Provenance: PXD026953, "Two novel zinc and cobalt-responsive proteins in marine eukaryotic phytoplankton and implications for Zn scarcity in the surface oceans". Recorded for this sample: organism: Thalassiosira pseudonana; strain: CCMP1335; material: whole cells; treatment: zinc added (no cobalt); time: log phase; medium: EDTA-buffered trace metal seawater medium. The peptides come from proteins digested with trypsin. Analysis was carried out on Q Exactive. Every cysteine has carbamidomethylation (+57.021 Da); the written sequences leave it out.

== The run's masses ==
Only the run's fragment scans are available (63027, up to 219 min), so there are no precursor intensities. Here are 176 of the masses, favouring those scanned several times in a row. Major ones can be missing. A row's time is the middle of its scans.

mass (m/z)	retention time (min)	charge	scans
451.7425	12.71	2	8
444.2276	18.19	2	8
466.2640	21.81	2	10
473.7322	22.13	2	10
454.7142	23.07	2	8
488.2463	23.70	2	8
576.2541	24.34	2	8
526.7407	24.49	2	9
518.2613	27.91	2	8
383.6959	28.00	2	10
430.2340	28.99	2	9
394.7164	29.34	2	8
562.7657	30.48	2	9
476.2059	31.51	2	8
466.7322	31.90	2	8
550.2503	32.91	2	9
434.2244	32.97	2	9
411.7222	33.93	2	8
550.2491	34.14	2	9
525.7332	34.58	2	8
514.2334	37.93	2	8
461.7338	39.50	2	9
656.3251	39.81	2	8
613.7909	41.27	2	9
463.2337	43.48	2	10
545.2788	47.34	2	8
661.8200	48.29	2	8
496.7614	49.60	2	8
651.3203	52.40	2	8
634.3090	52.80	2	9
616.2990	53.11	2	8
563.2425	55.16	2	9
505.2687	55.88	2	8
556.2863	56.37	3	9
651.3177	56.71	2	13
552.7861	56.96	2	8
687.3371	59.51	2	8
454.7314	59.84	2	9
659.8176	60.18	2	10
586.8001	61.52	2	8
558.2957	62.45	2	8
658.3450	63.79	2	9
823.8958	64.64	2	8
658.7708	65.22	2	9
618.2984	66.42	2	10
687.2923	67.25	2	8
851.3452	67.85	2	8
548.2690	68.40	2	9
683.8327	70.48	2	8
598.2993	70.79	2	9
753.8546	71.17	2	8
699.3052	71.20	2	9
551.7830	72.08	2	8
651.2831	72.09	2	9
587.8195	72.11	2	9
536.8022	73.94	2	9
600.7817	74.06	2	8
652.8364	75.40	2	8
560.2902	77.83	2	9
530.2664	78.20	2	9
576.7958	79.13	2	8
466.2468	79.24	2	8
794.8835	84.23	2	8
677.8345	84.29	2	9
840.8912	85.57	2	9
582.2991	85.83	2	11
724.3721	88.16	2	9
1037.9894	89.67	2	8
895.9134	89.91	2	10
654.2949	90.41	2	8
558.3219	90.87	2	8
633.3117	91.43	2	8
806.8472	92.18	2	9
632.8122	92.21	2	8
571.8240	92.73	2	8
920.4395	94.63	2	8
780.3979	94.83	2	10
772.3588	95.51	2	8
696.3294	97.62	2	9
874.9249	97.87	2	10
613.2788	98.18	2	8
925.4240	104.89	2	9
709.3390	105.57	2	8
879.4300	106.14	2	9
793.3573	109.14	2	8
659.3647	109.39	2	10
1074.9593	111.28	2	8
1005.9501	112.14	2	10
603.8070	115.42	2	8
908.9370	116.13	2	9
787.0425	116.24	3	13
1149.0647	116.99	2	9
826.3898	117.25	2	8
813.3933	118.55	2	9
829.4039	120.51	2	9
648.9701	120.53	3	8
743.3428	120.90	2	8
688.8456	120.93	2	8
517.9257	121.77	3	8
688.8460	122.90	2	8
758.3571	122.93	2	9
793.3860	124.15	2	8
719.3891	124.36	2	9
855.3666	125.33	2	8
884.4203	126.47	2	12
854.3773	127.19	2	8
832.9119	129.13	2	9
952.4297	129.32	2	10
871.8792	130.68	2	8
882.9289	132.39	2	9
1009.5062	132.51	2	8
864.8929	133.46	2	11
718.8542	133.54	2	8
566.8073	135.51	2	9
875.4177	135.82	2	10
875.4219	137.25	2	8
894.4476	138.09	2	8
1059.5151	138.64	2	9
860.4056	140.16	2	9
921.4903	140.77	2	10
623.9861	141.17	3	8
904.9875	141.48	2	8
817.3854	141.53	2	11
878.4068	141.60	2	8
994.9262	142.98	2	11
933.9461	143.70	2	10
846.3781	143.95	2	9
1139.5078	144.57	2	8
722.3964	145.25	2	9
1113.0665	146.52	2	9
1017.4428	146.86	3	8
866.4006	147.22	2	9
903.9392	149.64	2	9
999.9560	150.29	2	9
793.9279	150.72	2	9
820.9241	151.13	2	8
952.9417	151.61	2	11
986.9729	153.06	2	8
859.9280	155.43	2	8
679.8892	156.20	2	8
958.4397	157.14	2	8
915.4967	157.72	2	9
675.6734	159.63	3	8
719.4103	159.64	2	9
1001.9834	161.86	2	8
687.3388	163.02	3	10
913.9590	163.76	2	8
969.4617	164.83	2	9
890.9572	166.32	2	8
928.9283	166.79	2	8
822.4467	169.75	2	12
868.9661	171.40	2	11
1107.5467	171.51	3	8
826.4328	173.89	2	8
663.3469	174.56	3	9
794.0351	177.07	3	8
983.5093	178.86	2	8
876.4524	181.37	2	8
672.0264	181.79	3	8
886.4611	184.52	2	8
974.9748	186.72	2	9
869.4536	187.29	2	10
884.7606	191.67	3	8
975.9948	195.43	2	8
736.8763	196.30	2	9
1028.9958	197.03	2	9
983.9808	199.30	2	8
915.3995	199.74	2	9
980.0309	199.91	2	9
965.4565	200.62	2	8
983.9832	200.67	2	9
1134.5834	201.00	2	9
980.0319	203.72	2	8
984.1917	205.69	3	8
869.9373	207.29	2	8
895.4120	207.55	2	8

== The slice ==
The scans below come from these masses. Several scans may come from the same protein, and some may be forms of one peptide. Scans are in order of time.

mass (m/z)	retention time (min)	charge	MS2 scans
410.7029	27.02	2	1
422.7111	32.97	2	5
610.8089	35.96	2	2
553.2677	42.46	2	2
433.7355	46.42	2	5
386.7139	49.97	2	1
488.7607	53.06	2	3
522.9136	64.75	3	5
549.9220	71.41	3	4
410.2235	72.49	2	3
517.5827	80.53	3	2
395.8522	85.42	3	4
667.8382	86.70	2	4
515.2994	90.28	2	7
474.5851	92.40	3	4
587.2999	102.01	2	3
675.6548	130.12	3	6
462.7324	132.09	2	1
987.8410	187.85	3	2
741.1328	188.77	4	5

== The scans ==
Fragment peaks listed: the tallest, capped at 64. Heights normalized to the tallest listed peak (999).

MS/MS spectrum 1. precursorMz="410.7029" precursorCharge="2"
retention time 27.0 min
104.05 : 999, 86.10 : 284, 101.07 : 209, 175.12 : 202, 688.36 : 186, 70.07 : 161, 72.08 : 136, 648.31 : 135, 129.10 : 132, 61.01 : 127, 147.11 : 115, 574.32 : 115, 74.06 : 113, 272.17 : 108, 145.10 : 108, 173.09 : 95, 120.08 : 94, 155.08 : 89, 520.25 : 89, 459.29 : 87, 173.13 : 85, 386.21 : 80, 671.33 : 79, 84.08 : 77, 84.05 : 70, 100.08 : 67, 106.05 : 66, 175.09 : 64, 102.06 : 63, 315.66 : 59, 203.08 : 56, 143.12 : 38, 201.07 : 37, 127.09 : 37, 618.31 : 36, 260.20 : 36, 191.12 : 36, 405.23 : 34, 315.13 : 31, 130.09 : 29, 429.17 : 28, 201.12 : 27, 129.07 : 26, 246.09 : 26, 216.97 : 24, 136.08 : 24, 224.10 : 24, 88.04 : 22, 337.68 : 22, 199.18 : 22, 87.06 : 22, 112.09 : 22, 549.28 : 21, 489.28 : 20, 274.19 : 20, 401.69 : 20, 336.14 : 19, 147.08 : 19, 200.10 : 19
Peaks accounted for:
104.05 imm(M)
101.07 imm(Q)
175.12 y(1)+
72.08 imm(V)
648.31 y(5)+
74.06 imm(T)
145.10 a(2)+
173.09 b(2)+
155.08 b(2)-H2O+
520.25 y(4)+
84.05 imm(Q-NH3)
315.66 y(5)-H2O++
405.23 y(3)+
88.04 imm(D)
112.09 imm(R-NH3)
274.19 y(2)+
401.69 precursor-H2O++
Hits:
1. ATQDMVR: 95%

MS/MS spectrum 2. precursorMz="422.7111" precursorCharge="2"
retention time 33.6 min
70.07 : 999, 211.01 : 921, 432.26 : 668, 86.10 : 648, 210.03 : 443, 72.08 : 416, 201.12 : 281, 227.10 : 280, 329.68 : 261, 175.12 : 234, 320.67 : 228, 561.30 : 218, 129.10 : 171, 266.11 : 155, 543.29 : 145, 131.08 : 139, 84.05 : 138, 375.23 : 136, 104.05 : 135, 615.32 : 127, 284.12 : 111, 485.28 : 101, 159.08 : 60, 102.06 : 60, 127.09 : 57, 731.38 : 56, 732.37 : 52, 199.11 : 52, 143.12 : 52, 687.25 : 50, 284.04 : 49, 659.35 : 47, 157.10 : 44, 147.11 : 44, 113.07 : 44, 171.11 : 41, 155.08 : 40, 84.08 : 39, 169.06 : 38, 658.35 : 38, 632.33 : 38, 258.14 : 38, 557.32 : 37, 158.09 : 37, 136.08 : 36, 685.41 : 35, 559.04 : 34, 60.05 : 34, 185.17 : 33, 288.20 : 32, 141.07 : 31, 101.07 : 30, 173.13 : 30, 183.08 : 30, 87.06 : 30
Peaks accounted for:
70.07 imm(P)
432.26 y(4)+
86.10 imm(L/I)
201.12 int SI
227.10 int PE
329.68 y(6)++
175.12 y(1)+
320.67 y(6)-H2O++
561.30 y(5)+
266.11 b(3)-H2O+
543.29 y(5)-H2O+
84.05 imm(E-H2O)
375.23 y(3)+
284.12 b(3)+
159.08 a(2)+
102.06 a(1)+
127.09 int GP-CO
199.11 int PE-CO
155.08 int GP
169.06 b(2)-H2O+
658.35 y(6)+
258.14 int GSI
158.09 y(1)-NH3+
60.05 imm(S)
288.20 y(2)+
173.13 int SI-CO
Hits:
1. EGPEGSIR: 99%

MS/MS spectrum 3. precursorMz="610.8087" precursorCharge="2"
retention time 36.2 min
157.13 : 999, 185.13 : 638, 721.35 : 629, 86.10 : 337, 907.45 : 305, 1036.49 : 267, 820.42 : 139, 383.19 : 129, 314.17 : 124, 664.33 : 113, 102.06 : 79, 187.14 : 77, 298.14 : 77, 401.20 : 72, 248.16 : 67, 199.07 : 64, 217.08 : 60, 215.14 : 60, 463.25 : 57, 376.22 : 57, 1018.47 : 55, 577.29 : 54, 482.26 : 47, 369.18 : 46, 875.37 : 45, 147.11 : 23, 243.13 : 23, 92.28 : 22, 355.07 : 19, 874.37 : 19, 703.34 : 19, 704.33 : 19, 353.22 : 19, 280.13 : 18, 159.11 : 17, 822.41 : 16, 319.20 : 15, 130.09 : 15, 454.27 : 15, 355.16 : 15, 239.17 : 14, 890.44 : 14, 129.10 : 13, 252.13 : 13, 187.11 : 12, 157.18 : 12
Peaks accounted for:
157.13 a(2)+
185.13 b(2)+
721.35 y(8)+
86.10 imm(L/I)
907.45 y(10)+
1036.49 y(11)+
820.42 y(9)+
383.19 b(4)-H2O+
314.17 b(3)+
664.33 y(7)+
102.06 imm(E)
401.20 b(4)+
248.16 y(2)+
199.07 int ES-H2O
217.08 int ES
215.14 int IE-CO
463.25 y(5)+
376.22 y(4)+
1018.47 y(11)-H2O+
577.29 y(6)+
482.26 b(5)-H2O+
147.11 y(1)+
243.13 int IE
703.34 y(8)-H2O+
704.33 y(8)-NH3+
159.11 int SV-CO
319.20 y(3)+
130.09 y(1)-NH3+
129.10 y(1)-H2O+
187.11 int SV
Hits:
1. AIESVGSNSGATK: 99%

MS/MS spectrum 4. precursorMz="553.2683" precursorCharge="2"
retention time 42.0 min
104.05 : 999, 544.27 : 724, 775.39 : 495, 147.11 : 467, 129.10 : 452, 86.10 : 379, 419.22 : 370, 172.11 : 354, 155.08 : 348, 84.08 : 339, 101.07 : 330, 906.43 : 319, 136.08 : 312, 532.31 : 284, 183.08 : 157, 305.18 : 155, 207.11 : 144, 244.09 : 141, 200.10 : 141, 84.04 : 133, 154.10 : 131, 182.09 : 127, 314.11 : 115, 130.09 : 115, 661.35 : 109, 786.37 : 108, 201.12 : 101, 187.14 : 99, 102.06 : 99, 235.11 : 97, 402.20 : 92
Peaks accounted for:
104.05 imm(M)
544.27 precursor-H2O++
775.39 y(7)+
147.11 y(1)+
129.10 y(1)-H2O+
86.10 imm(L/I)
419.22 y(4)+
172.11 a(2)+
84.08 imm(K-NH3)
101.07 a(1)+
906.43 y(8)+
532.31 y(5)+
183.08 b(2)-NH3+
305.18 y(3)+
244.09 int NE
200.10 b(2)+
84.04 imm(E-H2O)
182.09 b(2)-H2O+
314.11 b(3)-NH3+
130.09 y(1)-NH3+
661.35 y(6)+
201.12 y(2)-NH3+
102.06 imm(E)
402.20 y(4)-NH3+
Hits:
1. QAMNEINSAK: 99%

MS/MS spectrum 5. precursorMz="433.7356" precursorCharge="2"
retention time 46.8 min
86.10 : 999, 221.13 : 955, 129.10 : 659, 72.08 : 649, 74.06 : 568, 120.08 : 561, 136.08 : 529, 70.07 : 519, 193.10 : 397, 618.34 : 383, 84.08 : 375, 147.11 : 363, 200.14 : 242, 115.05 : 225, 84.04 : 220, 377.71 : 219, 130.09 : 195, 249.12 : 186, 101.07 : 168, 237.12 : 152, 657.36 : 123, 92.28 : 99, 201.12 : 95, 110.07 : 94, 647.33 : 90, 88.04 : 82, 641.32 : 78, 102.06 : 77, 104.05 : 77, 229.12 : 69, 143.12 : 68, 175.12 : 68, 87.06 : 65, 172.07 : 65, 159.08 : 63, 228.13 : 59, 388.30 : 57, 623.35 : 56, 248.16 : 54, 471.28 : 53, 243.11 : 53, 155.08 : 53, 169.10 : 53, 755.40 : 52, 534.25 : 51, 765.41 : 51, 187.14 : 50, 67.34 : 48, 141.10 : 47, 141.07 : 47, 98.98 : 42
Peaks accounted for:
86.10 imm(L/I)
221.13 a(2)+
129.10 y(1)-H2O+
74.06 a(1)+
120.08 imm(F)
618.34 y(5)+
84.08 imm(K-NH3)
147.11 y(1)+
130.09 y(1)-NH3+
249.12 b(2)+
201.12 int DL-CO
88.04 imm(D)
229.12 int DL
388.30 y(3)+
765.41 y(6)+
Hits:
1. TFDDLKK: 90%

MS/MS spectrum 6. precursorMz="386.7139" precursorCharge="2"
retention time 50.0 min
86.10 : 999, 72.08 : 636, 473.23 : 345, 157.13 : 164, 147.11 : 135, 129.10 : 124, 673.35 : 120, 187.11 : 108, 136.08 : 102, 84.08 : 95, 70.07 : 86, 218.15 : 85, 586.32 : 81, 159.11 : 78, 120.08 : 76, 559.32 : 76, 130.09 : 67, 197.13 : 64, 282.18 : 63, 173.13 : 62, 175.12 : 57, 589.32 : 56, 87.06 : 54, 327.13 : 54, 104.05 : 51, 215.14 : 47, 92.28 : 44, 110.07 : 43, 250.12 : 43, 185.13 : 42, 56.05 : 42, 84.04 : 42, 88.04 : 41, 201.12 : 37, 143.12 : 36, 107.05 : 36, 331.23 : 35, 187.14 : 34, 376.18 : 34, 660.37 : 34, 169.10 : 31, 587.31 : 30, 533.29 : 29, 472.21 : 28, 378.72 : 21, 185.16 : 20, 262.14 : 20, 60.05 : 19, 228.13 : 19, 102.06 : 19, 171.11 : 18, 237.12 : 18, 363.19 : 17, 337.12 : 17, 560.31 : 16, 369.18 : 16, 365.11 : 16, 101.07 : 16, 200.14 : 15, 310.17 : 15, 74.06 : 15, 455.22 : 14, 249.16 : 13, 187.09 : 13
Peaks accounted for:
86.10 imm(L/I)
72.08 imm(V)
473.23 y(5)+
147.11 y(1)+
129.10 y(1)-H2O+
673.35 y(7)+
187.11 b(2)+
84.08 imm(K-NH3)
70.07 imm(P)
586.32 y(6)+
159.11 a(2)+
130.09 y(1)-NH3+
282.18 b(3)-H2O+
173.13 int SL-CO
327.13 int PGGD
88.04 imm(D)
201.12 int SL
376.18 y(4)+
169.10 b(2)-H2O+
262.14 y(2)+
60.05 imm(S)
237.12 y(5)++
455.22 y(5)-H2O+
Hits:
1. VSLPGGDK: 99%

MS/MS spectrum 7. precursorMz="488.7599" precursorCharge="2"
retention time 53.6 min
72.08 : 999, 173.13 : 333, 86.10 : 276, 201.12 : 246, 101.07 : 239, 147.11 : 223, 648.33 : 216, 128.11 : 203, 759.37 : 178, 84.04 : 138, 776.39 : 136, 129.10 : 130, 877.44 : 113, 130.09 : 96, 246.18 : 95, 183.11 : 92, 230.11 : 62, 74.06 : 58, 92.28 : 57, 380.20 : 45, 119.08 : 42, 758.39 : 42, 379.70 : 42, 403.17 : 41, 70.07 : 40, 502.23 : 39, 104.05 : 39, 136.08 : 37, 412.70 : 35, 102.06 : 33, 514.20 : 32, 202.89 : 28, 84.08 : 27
Peaks accounted for:
72.08 imm(V)
173.13 a(2)+
201.12 b(2)+
101.07 imm(Q)
147.11 y(1)+
648.33 y(6)+
759.37 y(7)-NH3+
84.04 imm(Q-NH3)
776.39 y(7)+
129.10 y(1)-H2O+
877.44 y(8)+
130.09 y(1)-NH3+
246.18 y(2)+
183.11 b(2)-H2O+
230.11 int TQ
74.06 imm(T)
758.39 y(7)-H2O+
379.70 y(7)-H2O++
104.05 imm(M)
84.08 imm(K-NH3)
Hits:
1. VTQGMDVVK: 99%

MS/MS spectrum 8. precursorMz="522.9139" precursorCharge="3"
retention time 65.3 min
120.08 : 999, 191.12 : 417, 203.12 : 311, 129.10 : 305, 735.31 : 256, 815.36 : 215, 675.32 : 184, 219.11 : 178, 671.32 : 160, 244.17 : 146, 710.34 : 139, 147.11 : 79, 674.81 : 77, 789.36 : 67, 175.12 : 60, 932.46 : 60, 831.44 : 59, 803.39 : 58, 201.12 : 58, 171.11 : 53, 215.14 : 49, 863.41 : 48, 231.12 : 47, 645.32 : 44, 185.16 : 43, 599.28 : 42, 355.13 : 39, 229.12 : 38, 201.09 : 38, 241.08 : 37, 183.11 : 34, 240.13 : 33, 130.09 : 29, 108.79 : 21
Peaks accounted for:
120.08 imm(F)
191.12 a(2)+
129.10 y(1)-H2O+
735.31 y(6)+
219.11 b(2)+
671.32 y(6)-CH4SO+
244.17 y(2)+
710.34 y(12)++
147.11 y(1)+
674.81 y(11)++
863.41 y(7)+
201.09 int AE
130.09 y(1)-NH3+
Hits:
1. FAEENLKPM[Oxidation]CSPK: 99%

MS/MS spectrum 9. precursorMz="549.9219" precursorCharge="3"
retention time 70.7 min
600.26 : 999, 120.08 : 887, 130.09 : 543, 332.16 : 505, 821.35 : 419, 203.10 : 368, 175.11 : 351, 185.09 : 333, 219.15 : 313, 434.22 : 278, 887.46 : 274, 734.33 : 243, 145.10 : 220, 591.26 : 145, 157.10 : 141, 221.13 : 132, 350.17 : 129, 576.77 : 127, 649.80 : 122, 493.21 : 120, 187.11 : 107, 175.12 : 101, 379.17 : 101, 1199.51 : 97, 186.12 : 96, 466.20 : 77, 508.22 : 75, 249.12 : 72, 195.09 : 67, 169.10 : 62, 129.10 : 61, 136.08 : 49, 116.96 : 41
Peaks accounted for:
600.26 y(13)++
120.08 imm(F)
332.16 b(3)-H2O+
821.35 y(9)+
203.10 b(2)+
175.11 a(2)+
185.09 b(2)-H2O+
434.22 y(4)+
734.33 y(8)+
591.26 y(13)-H2O++
221.13 int TF-CO
350.17 b(3)+
649.80 y(14)++
175.12 y(1)+
379.17 int PSGH
1199.51 y(13)+
466.20 int PSGHS
508.22 y(11)++
249.12 int TF
195.09 int GH
Hits:
1. TTFVPSGHSGGADAGMR: 99%

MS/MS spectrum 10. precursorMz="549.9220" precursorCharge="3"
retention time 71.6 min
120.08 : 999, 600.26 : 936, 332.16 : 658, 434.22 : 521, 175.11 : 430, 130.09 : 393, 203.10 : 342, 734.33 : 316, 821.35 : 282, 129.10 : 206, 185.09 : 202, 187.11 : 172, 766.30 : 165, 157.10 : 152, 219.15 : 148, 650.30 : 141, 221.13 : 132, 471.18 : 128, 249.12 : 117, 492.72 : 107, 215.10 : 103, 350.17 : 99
Same precursor as scan 9. Recurring here: scan 9's b(2)+, b(3)+, y(4)+, y(8)+, y(9)+ and y(13)++.
Peaks accounted for:
120.08 imm(F)
600.26 y(13)++
332.16 b(3)-H2O+
434.22 y(4)+
175.11 a(2)+
203.10 b(2)+
734.33 y(8)+
821.35 y(9)+
185.09 b(2)-H2O+
221.13 int TF-CO
249.12 int TF
350.17 b(3)+
Hits:
1. TTFVPSGHSGGADAGMR: 90%

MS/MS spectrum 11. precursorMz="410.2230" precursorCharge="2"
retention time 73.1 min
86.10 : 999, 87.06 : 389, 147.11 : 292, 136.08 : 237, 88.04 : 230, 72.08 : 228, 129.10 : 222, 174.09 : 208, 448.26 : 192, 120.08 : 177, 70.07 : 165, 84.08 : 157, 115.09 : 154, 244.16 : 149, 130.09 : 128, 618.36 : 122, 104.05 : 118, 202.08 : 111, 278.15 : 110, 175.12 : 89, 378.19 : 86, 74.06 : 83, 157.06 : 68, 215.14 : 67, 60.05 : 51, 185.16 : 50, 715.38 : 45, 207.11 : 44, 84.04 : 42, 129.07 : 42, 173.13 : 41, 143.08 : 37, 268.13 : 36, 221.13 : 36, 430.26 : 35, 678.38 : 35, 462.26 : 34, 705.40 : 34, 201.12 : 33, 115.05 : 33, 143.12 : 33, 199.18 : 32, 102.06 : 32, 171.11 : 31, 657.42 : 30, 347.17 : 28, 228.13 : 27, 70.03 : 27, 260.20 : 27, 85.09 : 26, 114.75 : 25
Peaks accounted for:
86.10 imm(L/I)
87.06 a(1)+
147.11 y(1)+
129.10 y(1)-H2O+
174.09 a(2)+
448.26 y(4)+
84.08 imm(K-NH3)
130.09 y(1)-NH3+
618.36 y(6)+
104.05 imm(M)
202.08 b(2)+
278.15 y(2)+
60.05 imm(S)
705.40 y(7)+
143.12 int GL-CO
171.11 int GL
228.13 int GLG
Hits:
1. NSGLGLMK: 95%

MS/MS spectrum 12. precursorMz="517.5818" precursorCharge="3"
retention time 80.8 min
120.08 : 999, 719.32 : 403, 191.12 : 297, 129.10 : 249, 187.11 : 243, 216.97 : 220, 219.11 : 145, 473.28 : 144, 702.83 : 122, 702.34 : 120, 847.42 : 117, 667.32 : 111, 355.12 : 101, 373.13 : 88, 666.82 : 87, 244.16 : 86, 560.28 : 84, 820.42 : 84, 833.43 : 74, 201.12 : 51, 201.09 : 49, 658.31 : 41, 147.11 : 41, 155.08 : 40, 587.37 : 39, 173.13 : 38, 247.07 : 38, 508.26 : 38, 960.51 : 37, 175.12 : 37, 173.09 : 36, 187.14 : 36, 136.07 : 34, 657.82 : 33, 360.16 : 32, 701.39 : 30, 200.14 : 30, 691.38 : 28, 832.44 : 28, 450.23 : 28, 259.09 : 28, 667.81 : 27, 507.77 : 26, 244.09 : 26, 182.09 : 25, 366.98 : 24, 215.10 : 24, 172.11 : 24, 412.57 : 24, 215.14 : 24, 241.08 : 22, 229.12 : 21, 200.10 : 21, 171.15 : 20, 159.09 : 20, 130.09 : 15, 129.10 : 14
Compared with scan 8, the neutral mass is about 16.00 Da lighter. Shared peaks include scan 8's b(2)+, y(1)+ and y(2)+. Shifted by that mass, divided by the ion's charge: scan 8's y(6)+ to 719.32, y(7)+ to 847.42, y(11)++ to 666.82, y(12)++ to 702.34.
Peaks accounted for:
120.08 imm(F)
719.32 y(6)+
191.12 a(2)+
129.10 y(1)-H2O+
219.11 b(2)+
702.34 y(12)++
847.42 y(7)+
667.32 y(11)++ iso1
355.12 int EEN-H2O
373.13 int EEN
666.82 y(11)++
244.16 y(2)+
201.09 int AE
658.31 y(11)-NH3++
147.11 y(1)+
960.51 y(8)+
173.09 int AE-CO
657.82 y(11)-H2O++
360.16 y(6)++
259.09 int EE
244.09 int EN
241.08 int EE-H2O
130.09 y(1)-NH3+
Hits:
1. FAEENLKPMCSPK: 99%

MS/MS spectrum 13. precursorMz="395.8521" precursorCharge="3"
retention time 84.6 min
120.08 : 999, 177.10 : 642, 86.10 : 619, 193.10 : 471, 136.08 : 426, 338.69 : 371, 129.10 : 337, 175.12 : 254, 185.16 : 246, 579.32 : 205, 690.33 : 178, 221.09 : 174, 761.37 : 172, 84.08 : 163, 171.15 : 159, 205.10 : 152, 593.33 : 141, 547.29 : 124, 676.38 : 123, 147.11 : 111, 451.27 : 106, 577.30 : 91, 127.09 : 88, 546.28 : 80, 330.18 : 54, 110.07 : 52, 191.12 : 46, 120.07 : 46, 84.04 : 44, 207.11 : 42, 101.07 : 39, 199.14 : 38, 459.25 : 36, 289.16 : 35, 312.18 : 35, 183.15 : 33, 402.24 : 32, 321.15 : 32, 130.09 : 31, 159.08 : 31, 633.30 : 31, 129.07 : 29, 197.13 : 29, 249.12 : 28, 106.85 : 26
Peaks accounted for:
120.08 imm(F)
177.10 a(2)+
193.10 int GY-CO
136.08 imm(Y)
175.12 y(1)+
690.33 y(6)+
221.09 int GY
761.37 y(7)+
205.10 b(2)+
546.28 y(4)+
110.07 imm(H)
101.07 int AG-CO
459.25 y(3)+
312.18 y(2)+
633.30 y(5)+
129.07 int AG
Hits:
1. GFGYAGSSFHR: 55%
2. GFGFSGSSFHR: 40%
Different peptides fit this precursor.

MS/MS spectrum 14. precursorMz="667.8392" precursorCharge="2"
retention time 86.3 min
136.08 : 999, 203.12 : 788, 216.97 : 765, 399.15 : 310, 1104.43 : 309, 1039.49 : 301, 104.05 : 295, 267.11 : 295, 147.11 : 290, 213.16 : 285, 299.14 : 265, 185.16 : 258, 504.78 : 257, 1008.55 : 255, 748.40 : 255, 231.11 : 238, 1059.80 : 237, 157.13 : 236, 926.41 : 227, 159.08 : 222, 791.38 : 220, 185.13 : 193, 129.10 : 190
Peaks accounted for: no assignments
Hits: none found

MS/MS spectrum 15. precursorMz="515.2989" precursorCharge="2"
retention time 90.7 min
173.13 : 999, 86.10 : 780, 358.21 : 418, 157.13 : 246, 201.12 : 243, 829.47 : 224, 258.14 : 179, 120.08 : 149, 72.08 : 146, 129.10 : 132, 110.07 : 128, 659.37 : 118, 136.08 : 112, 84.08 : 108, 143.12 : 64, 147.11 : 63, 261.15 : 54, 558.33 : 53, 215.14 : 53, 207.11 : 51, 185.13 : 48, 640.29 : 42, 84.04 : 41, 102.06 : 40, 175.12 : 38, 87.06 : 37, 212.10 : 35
Peaks accounted for:
173.13 a(2)+
86.10 imm(L/I)
358.21 y(3)+
201.12 b(2)+
829.47 y(8)+
258.14 b(3)+
129.10 y(1)-H2O+
659.37 y(6)+
84.08 imm(K-NH3)
147.11 y(1)+
261.15 y(2)+
558.33 y(5)+
215.14 int LT
87.06 imm(N)
212.10 int PN
Hits:
1. SLGLTSIPNK: 99%

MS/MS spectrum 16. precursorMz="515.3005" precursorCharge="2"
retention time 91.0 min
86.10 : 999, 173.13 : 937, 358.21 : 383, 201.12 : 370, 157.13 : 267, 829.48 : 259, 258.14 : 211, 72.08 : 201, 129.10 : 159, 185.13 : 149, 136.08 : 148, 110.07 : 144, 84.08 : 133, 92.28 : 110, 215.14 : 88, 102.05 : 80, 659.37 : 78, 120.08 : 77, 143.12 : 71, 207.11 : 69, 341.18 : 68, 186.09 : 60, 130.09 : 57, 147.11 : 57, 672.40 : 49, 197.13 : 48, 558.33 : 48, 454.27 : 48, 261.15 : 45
The same precursor as scan 15 and at about the same time. Recurring here: that scan's b(2)+, b(3)+, y(1)+, y(2)+, y(3)+, y(5)+, y(6)+ and y(8)+.
Peaks accounted for:
86.10 imm(L/I)
173.13 a(2)+
358.21 y(3)+
201.12 b(2)+
829.48 y(8)+
258.14 b(3)+
129.10 y(1)-H2O+
84.08 imm(K-NH3)
215.14 int LT
659.37 y(6)+
341.18 y(3)-NH3+
130.09 y(1)-NH3+
147.11 y(1)+
672.40 b(7)+
197.13 int LT-H2O
558.33 y(5)+
454.27 b(5)-H2O+
261.15 y(2)+
Hits:
1. SLGLTSIPNK: 99%

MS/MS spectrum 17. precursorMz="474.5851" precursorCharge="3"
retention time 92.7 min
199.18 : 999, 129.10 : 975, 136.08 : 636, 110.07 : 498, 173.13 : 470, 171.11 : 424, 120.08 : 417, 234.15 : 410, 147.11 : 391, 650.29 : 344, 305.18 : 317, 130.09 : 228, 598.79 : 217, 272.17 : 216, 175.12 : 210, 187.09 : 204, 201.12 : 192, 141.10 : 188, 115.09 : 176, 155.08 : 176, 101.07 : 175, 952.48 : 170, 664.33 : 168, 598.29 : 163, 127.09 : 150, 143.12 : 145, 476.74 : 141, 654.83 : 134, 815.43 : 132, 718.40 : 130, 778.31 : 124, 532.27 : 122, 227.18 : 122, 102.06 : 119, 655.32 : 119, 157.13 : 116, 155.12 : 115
Peaks accounted for:
199.18 a(2)+
129.10 y(1)-H2O+
136.08 imm(Y)
110.07 imm(H)
234.15 y(2)+
147.11 y(1)+
305.18 y(3)+
130.09 y(1)-NH3+
598.79 y(10)++ iso1
201.12 y(4)-NH3++
101.07 imm(Q)
952.48 y(8)+
598.29 y(10)++
476.74 y(8)++
654.83 y(11)++
815.43 y(7)+
532.27 y(9)-NH3++
227.18 b(2)+
Hits:
1. LIDQHYYAIASK: 99%

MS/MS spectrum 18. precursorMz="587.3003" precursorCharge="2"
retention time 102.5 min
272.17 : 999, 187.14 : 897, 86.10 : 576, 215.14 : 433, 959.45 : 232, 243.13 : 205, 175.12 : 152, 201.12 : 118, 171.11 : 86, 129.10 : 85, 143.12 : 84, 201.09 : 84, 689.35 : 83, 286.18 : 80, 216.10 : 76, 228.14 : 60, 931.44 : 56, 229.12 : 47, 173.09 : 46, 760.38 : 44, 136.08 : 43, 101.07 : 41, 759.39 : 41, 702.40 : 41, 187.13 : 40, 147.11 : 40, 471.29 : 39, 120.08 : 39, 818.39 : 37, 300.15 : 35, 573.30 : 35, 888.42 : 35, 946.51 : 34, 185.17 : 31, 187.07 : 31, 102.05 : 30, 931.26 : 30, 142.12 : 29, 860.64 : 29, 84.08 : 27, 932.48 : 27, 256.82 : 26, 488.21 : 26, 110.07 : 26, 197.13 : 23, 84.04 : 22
Peaks accounted for:
272.17 y(2)+
187.14 a(2)+
86.10 imm(L/I)
215.14 b(2)+
959.45 y(8)+
175.12 y(1)+
201.09 int AE
286.18 b(3)+
173.09 int AE-CO
759.39 y(6)+
573.30 y(5)+
888.42 y(7)+
102.05 imm(E)
197.13 b(2)-H2O+
84.04 imm(E-H2O)
Hits:
1. TIAEWSVDPR: 99%

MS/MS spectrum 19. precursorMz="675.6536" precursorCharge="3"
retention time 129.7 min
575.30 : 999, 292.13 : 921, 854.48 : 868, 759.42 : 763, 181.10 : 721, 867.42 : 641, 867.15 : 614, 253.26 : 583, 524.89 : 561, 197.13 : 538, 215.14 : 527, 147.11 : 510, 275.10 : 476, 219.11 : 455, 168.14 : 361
Peaks accounted for:
575.30 y(5)+
292.13 b(2)+
759.42 y(7)+
867.42 y(16)++
147.11 y(1)+
275.10 b(2)-NH3+
Hits:
1. YQDMADKDLDAAIVAEEK: 60%

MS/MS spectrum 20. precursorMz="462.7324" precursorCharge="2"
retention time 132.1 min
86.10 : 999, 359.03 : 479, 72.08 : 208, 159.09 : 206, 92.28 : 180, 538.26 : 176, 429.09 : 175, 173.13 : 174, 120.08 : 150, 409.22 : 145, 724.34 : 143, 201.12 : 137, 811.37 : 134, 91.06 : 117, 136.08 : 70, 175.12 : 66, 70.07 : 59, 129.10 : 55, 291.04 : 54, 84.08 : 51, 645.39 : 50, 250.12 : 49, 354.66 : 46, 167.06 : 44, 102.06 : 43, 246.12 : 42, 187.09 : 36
Peaks accounted for:
86.10 imm(L/I)
159.09 imm(W)
538.26 y(4)+
173.13 a(2)+
120.08 imm(F)
409.22 y(3)+
724.34 y(5)+
201.12 b(2)+
811.37 y(6)+
175.12 y(1)+
102.06 imm(E)
Hits:
1. LSWESFR: 99%

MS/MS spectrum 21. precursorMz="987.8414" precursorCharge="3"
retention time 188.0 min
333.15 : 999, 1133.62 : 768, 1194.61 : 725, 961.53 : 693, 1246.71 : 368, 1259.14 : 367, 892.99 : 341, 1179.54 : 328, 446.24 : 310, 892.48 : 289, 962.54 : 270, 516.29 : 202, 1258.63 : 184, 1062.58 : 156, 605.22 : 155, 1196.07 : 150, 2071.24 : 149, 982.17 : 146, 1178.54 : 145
Peaks accounted for:
333.15 b(3)+
1133.62 y(11)+
1194.61 y(22)++
961.53 y(9)+
1246.71 y(12)+
1259.14 y(23)++ iso1
446.24 b(4)+
892.48 y(17)++
1258.63 y(23)++
1062.58 y(10)+
605.22 int PYNDD
982.17 precursor-NH3+++
1178.54 b(10)+
Hits:
1. ANFIKPYNDDPFVGHLATPITSSSLTR: 90%

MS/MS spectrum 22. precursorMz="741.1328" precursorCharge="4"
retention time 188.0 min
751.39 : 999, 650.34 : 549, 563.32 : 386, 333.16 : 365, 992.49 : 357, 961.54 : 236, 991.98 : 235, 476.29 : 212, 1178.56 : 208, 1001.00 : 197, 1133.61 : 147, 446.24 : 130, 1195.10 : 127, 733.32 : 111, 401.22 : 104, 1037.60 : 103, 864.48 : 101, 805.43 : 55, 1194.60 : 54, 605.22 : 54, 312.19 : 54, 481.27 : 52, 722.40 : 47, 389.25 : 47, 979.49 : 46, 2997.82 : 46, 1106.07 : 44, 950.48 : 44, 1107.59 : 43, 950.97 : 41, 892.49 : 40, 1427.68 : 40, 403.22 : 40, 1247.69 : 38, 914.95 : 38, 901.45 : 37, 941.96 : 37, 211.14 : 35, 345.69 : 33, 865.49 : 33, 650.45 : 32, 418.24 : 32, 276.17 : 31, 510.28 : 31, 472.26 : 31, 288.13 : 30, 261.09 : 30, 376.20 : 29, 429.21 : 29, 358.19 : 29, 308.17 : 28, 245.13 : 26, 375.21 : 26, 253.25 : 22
The same neutral mass as scan 21, in a different charge state and at about the same time. The peaks in common include that scan's b(3)+, b(4)+, b(10)+, y(9)+, y(11)+, y(17)++ and y(22)++.
Peaks accounted for:
751.39 y(7)+
650.34 y(6)+
563.32 y(5)+
333.16 b(3)+
992.49 b(18)-NH3++
961.54 y(9)+
991.98 b(18)-H2O++
476.29 y(4)+
1178.56 b(10)+
1001.00 b(18)++
1133.61 y(11)+
446.24 b(4)+
1195.10 y(22)++ iso1
401.22 int PFVG
864.48 y(8)+
1194.60 y(22)++
605.22 int PYNDD
312.19 int TPI
481.27 y(9)++
389.25 y(3)+
1106.07 b(20)++
950.48 b(17)++
892.49 y(17)++
914.95 b(16)++
941.96 b(17)-NH3++
211.14 int PI
276.17 y(2)+
472.26 y(9)-H2O++
376.20 y(7)++
429.21 b(4)-NH3+
308.17 int GHL
245.13 int PF
Hits:
1. ANFIKPYNDDPFVGHLATPITSSSLTR: 99%

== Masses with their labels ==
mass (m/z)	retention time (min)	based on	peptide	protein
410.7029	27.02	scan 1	ATQDMVR	Nucleoside-diphosphate kinase (B8BU77)
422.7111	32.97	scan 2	EGPEGSIR	Nucleoside-diphosphate kinase (B8BU77)
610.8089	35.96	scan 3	AIESVGSNSGATK	Peptidyl-prolyl cis-trans isomerase (B8CDT8)
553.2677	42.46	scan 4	QAMNEINSAK	Band 7 domain-containing protein (B8BTC7)
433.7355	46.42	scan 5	TFDDLKK	Thioredoxin domain-containing protein (B8CCU1)
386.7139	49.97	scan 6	VSLPGGDK	Nucleoside-diphosphate kinase (B8BU77)
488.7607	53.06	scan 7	VTQGMDVVK	Peptidyl-prolyl cis-trans isomerase (B8CDT8)
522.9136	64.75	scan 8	FAEENLKPM[Oxidation]CSPK	Thioredoxin domain-containing protein (B8CCU1)
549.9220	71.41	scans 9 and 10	TTFVPSGHSGGADAGMR	Band 7 domain-containing protein (B8BTC7)
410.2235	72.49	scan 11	NSGLGLMK	Thioredoxin domain-containing protein (B8CCU1)
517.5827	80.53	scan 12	FAEENLKPMCSPK	Thioredoxin domain-containing protein (B8CCU1)
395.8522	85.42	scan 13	GFGYAGSSFHR (uncertain)	Peptidyl-prolyl cis-trans isomerase (B8CDT8), if the peptide is right
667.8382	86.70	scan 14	unknown	-
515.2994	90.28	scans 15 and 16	SLGLTSIPNK	Nucleoside-diphosphate kinase (B8BU77)
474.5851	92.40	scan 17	LIDQHYYAIASK	Nucleoside-diphosphate kinase (B8BU77)
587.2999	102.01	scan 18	TIAEWSVDPR	Nucleoside-diphosphate kinase (B8BU77)
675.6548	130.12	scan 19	YQDMADKDLDAAIVAEEK (uncertain)	Thioredoxin domain-containing protein (B8CCU1), if the peptide is right
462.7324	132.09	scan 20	LSWESFR	Nucleoside-diphosphate kinase (B8BU77)
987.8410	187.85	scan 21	ANFIKPYNDDPFVGHLATPITSSSLTR	psaL
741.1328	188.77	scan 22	ANFIKPYNDDPFVGHLATPITSSSLTR	psaL

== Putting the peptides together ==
- Scans 1, 2, 6, 15, 16, 17, 18 and 20: 7 peptides of Nucleoside-diphosphate kinase (THAPSDRAFT_2386, B8BU77, Thalassiosira pseudonana). These scans cover residues 49-55, 81-92, 203-209, 220-227, 236-245 and 289-306 of its 336 residues.
- Scans 3 and 7: 2 peptides of Peptidyl-prolyl cis-trans isomerase (THAPSDRAFT_37976, B8CDT8, Thalassiosira pseudonana). These scans cover residues 131-152 of its 163 residues. Scan 13 may belong here too.
- Scans 4, 9 and 10: 2 peptides of Band 7 domain-containing protein (THAPSDRAFT_268160, B8BTC7, Thalassiosira pseudonana). These scans cover residues 157-166 and 255-271 of its 283 residues.
- Scans 5, 8, 11 and 12: 3 peptides of Thioredoxin domain-containing protein (THAPSDRAFT_24932, B8CCU1, Thalassiosira pseudonana). These scans cover residues 108-127 and 196-203 of its 216 residues. Scan 19 may belong here too.